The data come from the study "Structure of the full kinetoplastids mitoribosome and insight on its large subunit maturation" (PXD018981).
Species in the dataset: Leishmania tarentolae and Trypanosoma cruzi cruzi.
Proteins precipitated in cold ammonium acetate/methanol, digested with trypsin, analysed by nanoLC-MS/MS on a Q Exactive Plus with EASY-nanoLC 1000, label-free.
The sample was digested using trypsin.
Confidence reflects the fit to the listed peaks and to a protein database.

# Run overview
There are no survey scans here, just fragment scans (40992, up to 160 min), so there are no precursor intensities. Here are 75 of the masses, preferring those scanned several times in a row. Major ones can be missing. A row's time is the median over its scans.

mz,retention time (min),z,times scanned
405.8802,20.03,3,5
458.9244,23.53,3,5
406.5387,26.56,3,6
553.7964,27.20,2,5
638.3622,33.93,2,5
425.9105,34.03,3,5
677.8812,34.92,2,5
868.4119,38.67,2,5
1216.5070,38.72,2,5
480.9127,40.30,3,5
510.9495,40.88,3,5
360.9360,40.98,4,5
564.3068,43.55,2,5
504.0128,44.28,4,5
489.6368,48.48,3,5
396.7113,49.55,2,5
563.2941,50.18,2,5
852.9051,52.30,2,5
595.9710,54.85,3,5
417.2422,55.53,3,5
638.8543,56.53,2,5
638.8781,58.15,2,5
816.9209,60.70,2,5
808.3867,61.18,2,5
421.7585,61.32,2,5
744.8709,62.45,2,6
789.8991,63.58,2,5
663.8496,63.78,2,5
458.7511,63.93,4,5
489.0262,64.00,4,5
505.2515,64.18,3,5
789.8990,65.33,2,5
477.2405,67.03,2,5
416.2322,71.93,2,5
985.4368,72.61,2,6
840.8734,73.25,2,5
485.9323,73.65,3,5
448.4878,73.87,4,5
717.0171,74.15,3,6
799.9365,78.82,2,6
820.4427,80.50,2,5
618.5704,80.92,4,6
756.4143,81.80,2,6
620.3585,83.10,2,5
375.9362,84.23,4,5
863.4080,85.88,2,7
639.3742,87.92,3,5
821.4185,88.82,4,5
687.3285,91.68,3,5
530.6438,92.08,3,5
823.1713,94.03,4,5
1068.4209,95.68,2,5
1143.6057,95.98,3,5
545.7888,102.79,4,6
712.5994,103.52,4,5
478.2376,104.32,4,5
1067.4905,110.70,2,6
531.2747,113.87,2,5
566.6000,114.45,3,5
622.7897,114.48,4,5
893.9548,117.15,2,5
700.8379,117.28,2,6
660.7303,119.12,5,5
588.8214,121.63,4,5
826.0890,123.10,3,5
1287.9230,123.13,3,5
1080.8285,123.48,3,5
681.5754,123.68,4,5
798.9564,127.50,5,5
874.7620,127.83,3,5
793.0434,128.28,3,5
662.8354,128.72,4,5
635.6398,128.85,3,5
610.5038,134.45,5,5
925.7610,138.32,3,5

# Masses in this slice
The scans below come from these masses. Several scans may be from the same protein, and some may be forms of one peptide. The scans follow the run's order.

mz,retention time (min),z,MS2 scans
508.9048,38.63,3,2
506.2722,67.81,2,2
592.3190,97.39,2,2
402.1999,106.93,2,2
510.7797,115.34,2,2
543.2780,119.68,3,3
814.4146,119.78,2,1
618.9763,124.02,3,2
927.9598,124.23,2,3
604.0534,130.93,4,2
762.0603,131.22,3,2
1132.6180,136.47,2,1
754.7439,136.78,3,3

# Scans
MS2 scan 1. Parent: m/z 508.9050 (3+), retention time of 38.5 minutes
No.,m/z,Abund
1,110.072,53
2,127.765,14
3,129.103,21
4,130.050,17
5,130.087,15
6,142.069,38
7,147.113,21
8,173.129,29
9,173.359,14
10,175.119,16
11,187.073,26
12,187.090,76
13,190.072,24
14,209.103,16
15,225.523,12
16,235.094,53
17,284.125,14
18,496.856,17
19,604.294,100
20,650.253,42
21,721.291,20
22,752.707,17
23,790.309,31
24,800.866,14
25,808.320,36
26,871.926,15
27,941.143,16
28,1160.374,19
Match: no reliable match

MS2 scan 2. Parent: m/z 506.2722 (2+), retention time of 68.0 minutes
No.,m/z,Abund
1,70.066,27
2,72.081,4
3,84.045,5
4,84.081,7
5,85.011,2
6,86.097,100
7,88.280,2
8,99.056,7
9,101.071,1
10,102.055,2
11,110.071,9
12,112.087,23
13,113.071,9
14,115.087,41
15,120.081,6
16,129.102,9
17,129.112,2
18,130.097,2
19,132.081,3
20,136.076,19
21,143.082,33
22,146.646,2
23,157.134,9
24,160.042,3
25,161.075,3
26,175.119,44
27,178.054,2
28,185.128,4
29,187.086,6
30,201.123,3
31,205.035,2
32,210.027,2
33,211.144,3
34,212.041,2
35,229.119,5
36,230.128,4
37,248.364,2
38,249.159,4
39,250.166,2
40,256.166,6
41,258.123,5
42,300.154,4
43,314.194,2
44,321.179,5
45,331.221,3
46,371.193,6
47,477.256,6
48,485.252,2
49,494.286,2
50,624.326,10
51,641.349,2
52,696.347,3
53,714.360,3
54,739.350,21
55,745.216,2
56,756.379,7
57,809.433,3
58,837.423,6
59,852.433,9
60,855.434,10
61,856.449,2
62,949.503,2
Match: AALDFYRR [99%]
Source protein: Uncharacterized protein (LtaPh_0301400, A0A640KCN9)
What each peak is:
  86.097 L/I immonium
  112.087 R-NH3 immonium
  115.087 a2
  120.081 F immonium
  129.112 R immonium
  136.076 Y immonium
  143.082 b2
  157.134 int(AL-CO)
  175.119 y1
  185.128 int(AL)
  201.123 int(LD-CO)
  229.119 int(LD)
  256.166 b3
  300.154 int(ALD)
  314.194 y2-NH3
  321.179 y4^2+
  331.221 y2
  371.193 b4
  477.256 y3-NH3
  494.286 y3
  624.326 y4-NH3
  641.349 y4
  739.350 y5-NH3
  756.379 y5
  809.433 a7
  837.423 b7
  852.433 y6-NH3

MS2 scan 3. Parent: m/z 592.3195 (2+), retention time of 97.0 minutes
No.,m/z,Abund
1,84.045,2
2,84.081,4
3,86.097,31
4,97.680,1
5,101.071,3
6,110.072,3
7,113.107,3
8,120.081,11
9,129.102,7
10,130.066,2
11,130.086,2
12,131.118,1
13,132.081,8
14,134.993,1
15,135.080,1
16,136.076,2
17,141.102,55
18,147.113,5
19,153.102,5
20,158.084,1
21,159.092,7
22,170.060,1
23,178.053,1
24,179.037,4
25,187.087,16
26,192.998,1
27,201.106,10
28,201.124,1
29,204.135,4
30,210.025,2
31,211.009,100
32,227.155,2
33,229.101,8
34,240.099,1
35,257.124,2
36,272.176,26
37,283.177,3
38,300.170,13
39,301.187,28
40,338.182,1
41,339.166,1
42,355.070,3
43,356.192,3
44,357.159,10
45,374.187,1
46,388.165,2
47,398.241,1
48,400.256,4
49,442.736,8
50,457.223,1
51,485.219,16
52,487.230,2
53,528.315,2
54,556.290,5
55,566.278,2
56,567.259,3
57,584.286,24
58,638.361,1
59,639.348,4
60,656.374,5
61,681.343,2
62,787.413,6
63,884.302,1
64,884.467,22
Match: LWPMQQVPGK [99%]
Source protein: LysM domain-containing protein (Tc00.1047053507941.10, Q4DEM5, Trypanosoma cruzi)
What each peak is:
  84.045 Q-NH3 immonium
  84.081 K-NH3 immonium
  86.097 L/I immonium
  101.071 Q immonium
  129.102 y1-H2O
  130.086 y1-NH3
  147.113 y1
  159.092 W immonium
  204.135 y2
  272.176 a2
  283.177 y3-H2O
  300.170 b2
  301.187 y3
  356.192 int(QQV)
  357.159 int(PMQ)
  388.165 int(MQQ)
  400.256 y4
  442.736 y8^2+
  485.219 int(PMQQ)
  487.230 int(MQQV)
  528.315 y5
  584.286 int(PMQQV)
  639.348 y6-NH3
  656.374 y6
  681.343 int(PMQQVP)
  787.413 y7
  884.467 y8

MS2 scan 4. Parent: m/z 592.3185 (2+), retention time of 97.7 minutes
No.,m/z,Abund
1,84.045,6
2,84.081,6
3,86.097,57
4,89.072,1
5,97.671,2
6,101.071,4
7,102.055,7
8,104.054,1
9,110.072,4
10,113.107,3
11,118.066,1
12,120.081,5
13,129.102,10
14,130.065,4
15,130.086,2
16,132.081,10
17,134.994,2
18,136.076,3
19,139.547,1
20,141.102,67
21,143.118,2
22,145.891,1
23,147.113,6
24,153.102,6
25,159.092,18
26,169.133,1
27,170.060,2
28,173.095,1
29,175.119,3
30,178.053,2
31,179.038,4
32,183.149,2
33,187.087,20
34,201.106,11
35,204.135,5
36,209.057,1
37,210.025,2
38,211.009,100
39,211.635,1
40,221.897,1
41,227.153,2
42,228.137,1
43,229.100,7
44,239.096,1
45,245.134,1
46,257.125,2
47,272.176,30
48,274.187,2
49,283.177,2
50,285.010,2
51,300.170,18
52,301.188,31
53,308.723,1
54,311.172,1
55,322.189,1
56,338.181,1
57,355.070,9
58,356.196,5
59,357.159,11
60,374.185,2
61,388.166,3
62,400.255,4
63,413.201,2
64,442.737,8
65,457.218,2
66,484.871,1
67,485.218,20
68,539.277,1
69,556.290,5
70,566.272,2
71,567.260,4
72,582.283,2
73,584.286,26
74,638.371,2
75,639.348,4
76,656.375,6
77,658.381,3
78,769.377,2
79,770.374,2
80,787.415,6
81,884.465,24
Same precursor as scan 3. Recurring here: that scan's y1, y2, y3, y4, y6, y7, y8 and y8^2+.
Match: LWPMQQVPGK [99%]
Source protein: LysM domain-containing protein (Tc00.1047053507941.10, Q4DEM5, Trypanosoma cruzi)
What each peak is:
  84.045 Q-NH3 immonium
  84.081 K-NH3 immonium
  86.097 L/I immonium
  101.071 Q immonium
  104.054 M immonium
  129.102 y1-H2O
  130.086 y1-NH3
  147.113 y1
  159.092 W immonium
  204.135 y2
  272.176 a2
  283.177 y3-H2O
  300.170 b2
  301.188 y3
  356.196 int(QQV)
  357.159 int(PMQ)
  388.166 int(MQQ)
  400.255 y4
  442.737 y8^2+
  485.218 int(PMQQ)
  584.286 int(PMQQV)
  639.348 y6-NH3
  656.375 y6
  787.415 y7
  884.465 y8

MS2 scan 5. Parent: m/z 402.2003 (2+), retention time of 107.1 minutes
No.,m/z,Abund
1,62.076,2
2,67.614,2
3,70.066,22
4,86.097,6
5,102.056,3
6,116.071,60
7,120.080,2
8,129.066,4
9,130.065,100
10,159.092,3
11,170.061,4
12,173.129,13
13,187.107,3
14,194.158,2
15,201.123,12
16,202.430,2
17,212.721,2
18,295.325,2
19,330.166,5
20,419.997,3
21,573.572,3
Match: SLEWTAP [99%]
Source protein: LysM domain-containing protein (Tc00.1047053507941.10, Q4DEM5, Trypanosoma cruzi)
What each peak is:
  70.066 P immonium
  86.097 L/I immonium
  102.056 E immonium
  116.071 y1
  159.092 W immonium
  173.129 a2
  187.107 y2
  201.123 b2
  330.166 b3

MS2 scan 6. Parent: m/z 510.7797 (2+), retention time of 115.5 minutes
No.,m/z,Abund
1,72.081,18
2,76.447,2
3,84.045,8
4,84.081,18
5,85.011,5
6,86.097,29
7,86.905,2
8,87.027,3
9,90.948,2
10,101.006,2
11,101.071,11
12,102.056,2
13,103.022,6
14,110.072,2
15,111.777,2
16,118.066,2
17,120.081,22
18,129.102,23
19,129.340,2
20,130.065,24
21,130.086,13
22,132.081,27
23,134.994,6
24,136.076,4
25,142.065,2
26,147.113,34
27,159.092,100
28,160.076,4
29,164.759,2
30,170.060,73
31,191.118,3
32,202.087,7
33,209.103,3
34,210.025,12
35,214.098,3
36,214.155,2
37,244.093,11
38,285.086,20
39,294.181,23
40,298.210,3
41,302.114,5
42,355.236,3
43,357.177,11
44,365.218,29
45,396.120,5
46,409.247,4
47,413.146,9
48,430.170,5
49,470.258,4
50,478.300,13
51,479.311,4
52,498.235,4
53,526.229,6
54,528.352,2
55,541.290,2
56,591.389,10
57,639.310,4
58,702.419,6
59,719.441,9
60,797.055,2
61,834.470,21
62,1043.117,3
Match: WDQLIAFK [99%]
Source protein: Uncharacterized protein (LtaPh_0301400, A0A640KCN9)
What each peak is:
  84.045 Q-NH3 immonium
  84.081 K-NH3 immonium
  86.097 L/I immonium
  101.071 Q immonium
  120.081 F immonium
  129.102 y1-H2O
  130.086 y1-NH3
  147.113 y1
  159.092 W immonium
  244.093 int(DQ)
  294.181 y2
  298.210 int(LIA)
  302.114 b2
  355.236 int(QLI)
  357.177 int(DQL)
  365.218 y3
  413.146 b3-NH3
  430.170 b3
  470.258 int(DQLI)
  478.300 y4
  526.229 b4-NH3
  591.389 y5
  639.310 b5-NH3
  702.419 y6-NH3
  719.441 y6
  834.470 y7

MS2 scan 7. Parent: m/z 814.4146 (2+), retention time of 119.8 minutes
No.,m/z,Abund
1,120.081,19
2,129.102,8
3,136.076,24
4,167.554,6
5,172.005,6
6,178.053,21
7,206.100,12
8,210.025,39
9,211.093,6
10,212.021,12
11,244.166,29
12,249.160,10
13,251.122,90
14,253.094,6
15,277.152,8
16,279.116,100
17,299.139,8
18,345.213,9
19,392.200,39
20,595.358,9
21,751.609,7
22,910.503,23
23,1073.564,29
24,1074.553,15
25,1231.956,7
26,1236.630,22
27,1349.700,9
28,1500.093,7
Match: MFLYYSIDHITPK [99%]
Source protein: Uncharacterized protein (LtaPh_0301400, A0A640KCN9)
What each peak is:
  120.081 F immonium
  129.102 y1-H2O
  136.076 Y immonium
  244.166 y2
  251.122 a2
  253.094 int(DH)
  279.116 b2
  345.213 y3
  392.200 b3
  595.358 y5
  910.503 y8
  1073.564 y9
  1236.630 y10
  1349.700 y11

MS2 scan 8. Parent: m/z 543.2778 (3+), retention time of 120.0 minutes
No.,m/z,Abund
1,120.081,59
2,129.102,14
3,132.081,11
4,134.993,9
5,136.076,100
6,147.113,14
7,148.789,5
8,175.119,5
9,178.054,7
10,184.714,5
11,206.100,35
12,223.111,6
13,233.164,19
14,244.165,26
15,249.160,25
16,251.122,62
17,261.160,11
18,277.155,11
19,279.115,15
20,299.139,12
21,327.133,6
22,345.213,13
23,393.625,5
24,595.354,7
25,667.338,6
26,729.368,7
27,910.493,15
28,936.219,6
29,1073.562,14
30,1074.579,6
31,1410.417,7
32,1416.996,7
The same neutral mass as scan 7, at another charge and at about the same time. Recurring here: that scan's b2, y2, y3, y5, y8 and y9.
Match: MFLYYSIDHITPK [99%]
Source protein: Uncharacterized protein (LtaPh_0301400, A0A640KCN9)
What each peak is:
  120.081 F immonium
  129.102 y1-H2O
  136.076 Y immonium
  147.113 y1
  233.164 int(FL-CO)
  244.165 y2
  249.160 int(LY-CO)
  251.122 a2
  261.160 int(FL)
  277.155 int(LY)
  279.115 b2
  299.139 int(YY-CO)
  327.133 int(YY)
  345.213 y3
  595.354 y5
  910.493 y8
  1073.562 y9

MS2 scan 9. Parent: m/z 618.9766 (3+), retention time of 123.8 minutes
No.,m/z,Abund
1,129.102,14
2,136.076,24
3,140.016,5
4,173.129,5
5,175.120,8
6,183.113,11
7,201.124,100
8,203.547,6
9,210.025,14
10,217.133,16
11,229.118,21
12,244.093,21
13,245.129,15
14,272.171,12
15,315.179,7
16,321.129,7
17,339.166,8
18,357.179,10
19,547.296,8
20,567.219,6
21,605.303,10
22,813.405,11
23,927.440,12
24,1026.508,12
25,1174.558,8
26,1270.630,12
Match: DLQDLPFVNHEQFPR [99%]
Source protein: LysM domain-containing protein (Tc00.1047053507941.10, Q4DEM5, Trypanosoma cruzi)
What each peak is:
  175.120 y1
  201.124 a2
  217.133 int(PF-CO)
  229.118 b2
  244.093 int(QD)
  245.129 int(PF)
  272.171 y2
  339.166 b3-H2O
  357.179 b3
  547.296 y4
  813.405 y6
  927.440 y7
  1026.508 y8
  1270.630 y10

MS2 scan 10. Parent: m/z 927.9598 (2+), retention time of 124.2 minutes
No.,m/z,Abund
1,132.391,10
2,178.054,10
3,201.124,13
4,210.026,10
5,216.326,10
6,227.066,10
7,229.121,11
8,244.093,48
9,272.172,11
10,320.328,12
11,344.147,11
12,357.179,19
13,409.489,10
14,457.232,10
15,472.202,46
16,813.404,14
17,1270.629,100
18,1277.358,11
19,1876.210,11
Same neutral mass as scan 9, in a different charge state and at about the same time. Recurring here: that scan's b2, b3, y2, y6 and y10.
Match: DLQDLPFVNHEQFPR [90%]
Source protein: LysM domain-containing protein (Tc00.1047053507941.10, Q4DEM5, Trypanosoma cruzi)
What each peak is:
  201.124 a2
  229.121 b2
  244.093 int(QD)
  272.172 y2
  357.179 b3
  472.202 b4
  813.404 y6
  1270.629 y10

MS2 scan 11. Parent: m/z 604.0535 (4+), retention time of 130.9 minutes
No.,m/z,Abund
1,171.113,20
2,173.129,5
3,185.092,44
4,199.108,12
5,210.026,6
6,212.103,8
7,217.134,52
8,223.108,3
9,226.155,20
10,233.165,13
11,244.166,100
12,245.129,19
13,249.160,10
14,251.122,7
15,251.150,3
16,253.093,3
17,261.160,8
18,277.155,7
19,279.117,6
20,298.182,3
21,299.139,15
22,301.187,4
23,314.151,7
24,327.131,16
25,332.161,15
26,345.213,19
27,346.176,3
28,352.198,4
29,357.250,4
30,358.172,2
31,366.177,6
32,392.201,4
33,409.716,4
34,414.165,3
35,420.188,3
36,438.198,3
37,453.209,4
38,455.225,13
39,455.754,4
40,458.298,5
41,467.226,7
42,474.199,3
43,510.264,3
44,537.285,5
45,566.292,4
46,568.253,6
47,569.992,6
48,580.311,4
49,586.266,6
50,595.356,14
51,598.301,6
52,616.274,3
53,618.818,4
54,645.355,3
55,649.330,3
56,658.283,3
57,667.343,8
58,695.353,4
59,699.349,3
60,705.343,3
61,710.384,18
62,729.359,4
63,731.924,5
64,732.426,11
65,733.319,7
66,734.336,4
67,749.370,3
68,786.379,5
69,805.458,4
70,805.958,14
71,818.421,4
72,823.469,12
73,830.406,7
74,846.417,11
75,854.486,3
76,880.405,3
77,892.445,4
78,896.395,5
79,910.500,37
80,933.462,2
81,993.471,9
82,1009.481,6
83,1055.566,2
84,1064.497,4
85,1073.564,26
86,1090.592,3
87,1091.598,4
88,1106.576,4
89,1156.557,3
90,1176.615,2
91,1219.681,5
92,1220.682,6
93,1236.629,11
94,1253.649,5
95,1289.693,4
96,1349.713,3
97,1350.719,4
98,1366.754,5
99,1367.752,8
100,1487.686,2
Compared with scan 7, the neutral mass is about 785.37 Da heavier. The peaks in common include scan 7's y2, y3, y5, y8, y9, y10 and y11. Shifted by that mass: that scan's b2 to 1064.497 (b9 here).
Match: SPFPNDKMFLYYSIDHITPK [99%]
Source protein: Uncharacterized protein (LtaPh_0301400, A0A640KCN9)
What each peak is:
  171.113 int(TP-CO)
  185.092 b2
  199.108 int(TP)
  212.103 int(PN)
  217.134 int(PF-CO)
  226.155 y2-H2O
  233.165 int(FL-CO)
  244.166 y2
  245.129 int(PF)
  249.160 int(LY-CO)
  251.122 int(MF-CO)
  251.150 int(HI)
  253.093 int(DH)
  261.160 int(FL)
  277.155 int(LY)
  279.117 int(MF)
  298.182 y5^2+
  299.139 int(YY-CO)
  314.151 b3-H2O
  327.131 int(YY)
  332.161 b3
  345.213 y3
  352.198 int(HIT)
  358.172 int(NDK)
  366.177 int(IDH)
  392.201 int(MFL)
  414.165 int(YYS)
  453.209 int(SIDH)
  455.225 int(PNDK)
  455.754 y8^2+
  458.298 y4
  467.226 int(DHIT)
  474.199 int(FPND)
  537.285 y9^2+
  586.266 int(PNDKM)
  595.356 y5
  618.818 y10^2+
  658.283 b6
  699.349 int(PFPNDK)
  710.384 y6
  786.379 b7
  805.458 y7-H2O
  823.469 y7
  910.500 y8
  1064.497 b9
  1073.564 y9
  1236.629 y10
  1349.713 y11
  1350.719 y11 isotope

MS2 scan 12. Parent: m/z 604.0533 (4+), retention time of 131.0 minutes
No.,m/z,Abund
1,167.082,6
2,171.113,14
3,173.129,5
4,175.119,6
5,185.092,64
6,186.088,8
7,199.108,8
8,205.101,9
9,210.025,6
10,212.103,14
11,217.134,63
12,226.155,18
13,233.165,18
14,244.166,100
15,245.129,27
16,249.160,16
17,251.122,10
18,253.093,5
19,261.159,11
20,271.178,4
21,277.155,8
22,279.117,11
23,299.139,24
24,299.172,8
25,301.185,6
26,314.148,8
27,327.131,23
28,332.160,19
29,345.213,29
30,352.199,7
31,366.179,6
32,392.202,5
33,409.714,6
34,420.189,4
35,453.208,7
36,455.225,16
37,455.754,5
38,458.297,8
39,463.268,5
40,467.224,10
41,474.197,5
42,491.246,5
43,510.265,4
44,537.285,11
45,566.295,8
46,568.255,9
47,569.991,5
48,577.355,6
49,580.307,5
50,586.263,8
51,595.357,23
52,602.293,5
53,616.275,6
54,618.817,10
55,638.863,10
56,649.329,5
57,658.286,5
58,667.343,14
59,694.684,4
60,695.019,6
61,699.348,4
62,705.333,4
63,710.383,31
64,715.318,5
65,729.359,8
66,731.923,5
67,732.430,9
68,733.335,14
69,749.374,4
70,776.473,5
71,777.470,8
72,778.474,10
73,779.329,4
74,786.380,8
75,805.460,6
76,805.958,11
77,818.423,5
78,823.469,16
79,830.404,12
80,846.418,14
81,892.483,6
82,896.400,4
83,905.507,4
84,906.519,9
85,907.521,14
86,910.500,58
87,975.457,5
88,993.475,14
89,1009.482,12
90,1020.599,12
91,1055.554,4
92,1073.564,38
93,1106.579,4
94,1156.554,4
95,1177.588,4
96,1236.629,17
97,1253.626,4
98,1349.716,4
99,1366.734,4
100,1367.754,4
The same precursor as scan 11 and at about the same time. Shared peaks include scan 11's y7, y8, y8^2+, y9, y9^2+, y10, y10^2+ and y11.
Match: SPFPNDKMFLYYSIDHITPK [99%]
Source protein: Uncharacterized protein (LtaPh_0301400, A0A640KCN9)
What each peak is:
  167.082 b2-H2O
  171.113 int(TP-CO)
  185.092 b2
  199.108 int(TP)
  212.103 int(PN)
  217.134 int(PF-CO)
  226.155 y2-H2O
  233.165 int(FL-CO)
  244.166 y2
  245.129 int(PF)
  249.160 int(LY-CO)
  251.122 int(MF-CO)
  253.093 int(DH)
  261.159 int(FL)
  277.155 int(LY)
  279.117 int(MF)
  299.139 int(YY-CO)
  314.148 b3-H2O
  327.131 int(YY)
  332.160 b3
  345.213 y3
  352.199 int(HIT)
  366.179 int(IDH)
  392.202 int(MFL)
  453.208 int(SIDH)
  455.225 int(PNDK)
  455.754 y8^2+
  458.297 y4
  467.224 int(DHIT)
  474.197 int(FPND)
  537.285 y9^2+
  586.263 int(PNDKM)
  595.357 y5
  618.817 y10^2+
  658.286 b6
  694.684 y17^3+
  695.019 y17^3+ isotope
  699.348 int(PFPNDK)
  710.383 y6
  733.335 int(PNDKMF)
  786.380 b7
  805.460 y7-H2O
  823.469 y7
  892.483 y8-H2O
  910.500 y8
  1055.554 y9-H2O
  1073.564 y9
  1236.629 y10
  1349.716 y11

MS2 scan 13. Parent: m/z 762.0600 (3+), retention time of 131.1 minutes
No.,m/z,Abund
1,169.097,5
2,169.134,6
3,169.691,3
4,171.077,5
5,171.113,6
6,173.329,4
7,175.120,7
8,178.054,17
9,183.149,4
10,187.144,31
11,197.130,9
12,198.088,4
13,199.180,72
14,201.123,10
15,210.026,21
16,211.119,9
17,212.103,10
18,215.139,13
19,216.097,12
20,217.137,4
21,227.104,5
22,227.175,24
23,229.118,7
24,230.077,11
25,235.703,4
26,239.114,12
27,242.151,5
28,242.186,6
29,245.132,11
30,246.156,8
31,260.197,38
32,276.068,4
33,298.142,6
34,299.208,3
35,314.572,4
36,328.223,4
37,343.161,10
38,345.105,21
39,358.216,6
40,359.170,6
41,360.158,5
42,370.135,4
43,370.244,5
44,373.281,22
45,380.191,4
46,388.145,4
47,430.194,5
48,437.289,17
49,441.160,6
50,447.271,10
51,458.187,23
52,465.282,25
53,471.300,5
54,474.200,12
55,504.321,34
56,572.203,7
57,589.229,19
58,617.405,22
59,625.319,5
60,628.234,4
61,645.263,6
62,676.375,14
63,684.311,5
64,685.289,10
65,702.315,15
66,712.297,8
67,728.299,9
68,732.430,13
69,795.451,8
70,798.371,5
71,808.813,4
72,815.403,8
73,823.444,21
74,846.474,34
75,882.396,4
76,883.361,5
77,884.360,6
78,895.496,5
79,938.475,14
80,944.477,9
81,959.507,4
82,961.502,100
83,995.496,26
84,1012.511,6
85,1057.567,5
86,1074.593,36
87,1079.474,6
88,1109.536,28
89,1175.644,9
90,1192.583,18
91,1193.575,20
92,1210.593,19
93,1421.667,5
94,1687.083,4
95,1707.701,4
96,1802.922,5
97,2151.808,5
Match: no reliable match

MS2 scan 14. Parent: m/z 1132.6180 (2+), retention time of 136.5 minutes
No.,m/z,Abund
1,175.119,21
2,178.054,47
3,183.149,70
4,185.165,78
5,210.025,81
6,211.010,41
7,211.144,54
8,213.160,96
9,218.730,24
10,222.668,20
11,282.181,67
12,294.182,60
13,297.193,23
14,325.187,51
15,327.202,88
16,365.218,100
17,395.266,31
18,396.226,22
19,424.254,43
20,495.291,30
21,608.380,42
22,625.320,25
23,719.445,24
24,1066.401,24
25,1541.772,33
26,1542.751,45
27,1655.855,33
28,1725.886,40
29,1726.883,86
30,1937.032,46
Match: VLNPIAIDDYKWDQLIAFK isolated at M+2 [99%]
Source protein: Uncharacterized protein (LtaPh_0301400, A0A640KCN9)
What each peak is:
  183.149 int(PI-CO)
  185.165 a2
  211.144 int(PI)
  213.160 b2
  282.181 int(PIA)
  294.182 y2
  325.187 int(LNP)
  327.202 b3
  365.218 y3
  395.266 int(PIAI)
  396.226 int(NPIA)
  424.254 b4
  608.380 b6
  625.320 int(PIAIDD)
  719.445 y6
  1541.772 y12
  1725.886 y14
  1726.883 y14 isotope

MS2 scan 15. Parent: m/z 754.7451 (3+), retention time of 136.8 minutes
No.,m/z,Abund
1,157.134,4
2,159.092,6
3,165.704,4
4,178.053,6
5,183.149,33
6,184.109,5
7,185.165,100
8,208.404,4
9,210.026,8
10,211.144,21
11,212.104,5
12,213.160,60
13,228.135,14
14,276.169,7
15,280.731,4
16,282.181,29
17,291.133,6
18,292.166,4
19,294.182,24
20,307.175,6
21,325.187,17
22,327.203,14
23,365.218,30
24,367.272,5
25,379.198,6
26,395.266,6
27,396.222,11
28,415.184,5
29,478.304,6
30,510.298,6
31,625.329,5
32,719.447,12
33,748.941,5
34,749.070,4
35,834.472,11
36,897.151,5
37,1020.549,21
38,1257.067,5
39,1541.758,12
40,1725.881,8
Compared with scan 6, this peptide measures about 1241.67 Da heavier. Shared peaks include scan 6's y2, y3, y4, y6 and y7.
Match: VLNPIAIDDYKWDQLIAFK [99%]
Source protein: Uncharacterized protein (LtaPh_0301400, A0A640KCN9)
What each peak is:
  159.092 W immonium
  183.149 int(PI-CO)
  184.109 int(NP-CO)
  185.165 a2
  211.144 int(PI)
  212.104 int(NP)
  213.160 b2
  228.135 int(LN)
  276.169 y2-H2O
  282.181 int(PIA)
  292.166 int(YK)
  294.182 y2
  325.187 int(LNP)
  327.203 b3
  365.218 y3
  395.266 int(PIAI)
  396.222 int(NPIA)
  415.184 int(AIDD)
  478.304 y4
  719.447 y6
  749.070 precursor-NH3^3+
  834.472 y7
  1020.549 y8
  1541.758 y12
  1725.881 y14

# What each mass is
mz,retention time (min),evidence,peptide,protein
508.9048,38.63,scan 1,not assigned,-
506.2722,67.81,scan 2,AALDFYRR,Uncharacterized protein (A0A640KCN9)
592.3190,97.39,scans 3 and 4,LWPMQQVPGK,LysM domain-containing protein (Q4DEM5)
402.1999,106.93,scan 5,SLEWTAP,LysM domain-containing protein (Q4DEM5)
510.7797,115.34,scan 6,WDQLIAFK,Uncharacterized protein (A0A640KCN9)
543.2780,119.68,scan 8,MFLYYSIDHITPK,Uncharacterized protein (A0A640KCN9)
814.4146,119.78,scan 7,MFLYYSIDHITPK,Uncharacterized protein (A0A640KCN9)
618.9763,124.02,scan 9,DLQDLPFVNHEQFPR,LysM domain-containing protein (Q4DEM5)
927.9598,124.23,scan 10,DLQDLPFVNHEQFPR,LysM domain-containing protein (Q4DEM5)
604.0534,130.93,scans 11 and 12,SPFPNDKMFLYYSIDHITPK,Uncharacterized protein (A0A640KCN9)
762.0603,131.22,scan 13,not assigned,-
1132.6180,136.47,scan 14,VLNPIAIDDYKWDQLIAFK isolated at M+2,Uncharacterized protein (A0A640KCN9)
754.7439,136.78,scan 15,VLNPIAIDDYKWDQLIAFK,Uncharacterized protein (A0A640KCN9)

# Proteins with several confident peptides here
- Scans 2, 6, 7, 8, 11, 12, 14 and 15: 5 peptides of Uncharacterized protein (LtaPh_0301400, A0A640KCN9). These scans cover residues 199-206, 212-231 and 276-294 of its 311 residues.
- Scans 3, 4, 5, 9 and 10: 3 peptides of LysM domain-containing protein (Tc00.1047053507941.10, Q4DEM5, Trypanosoma cruzi). These scans cover residues 758-767 and 797-818 of its 818 residues.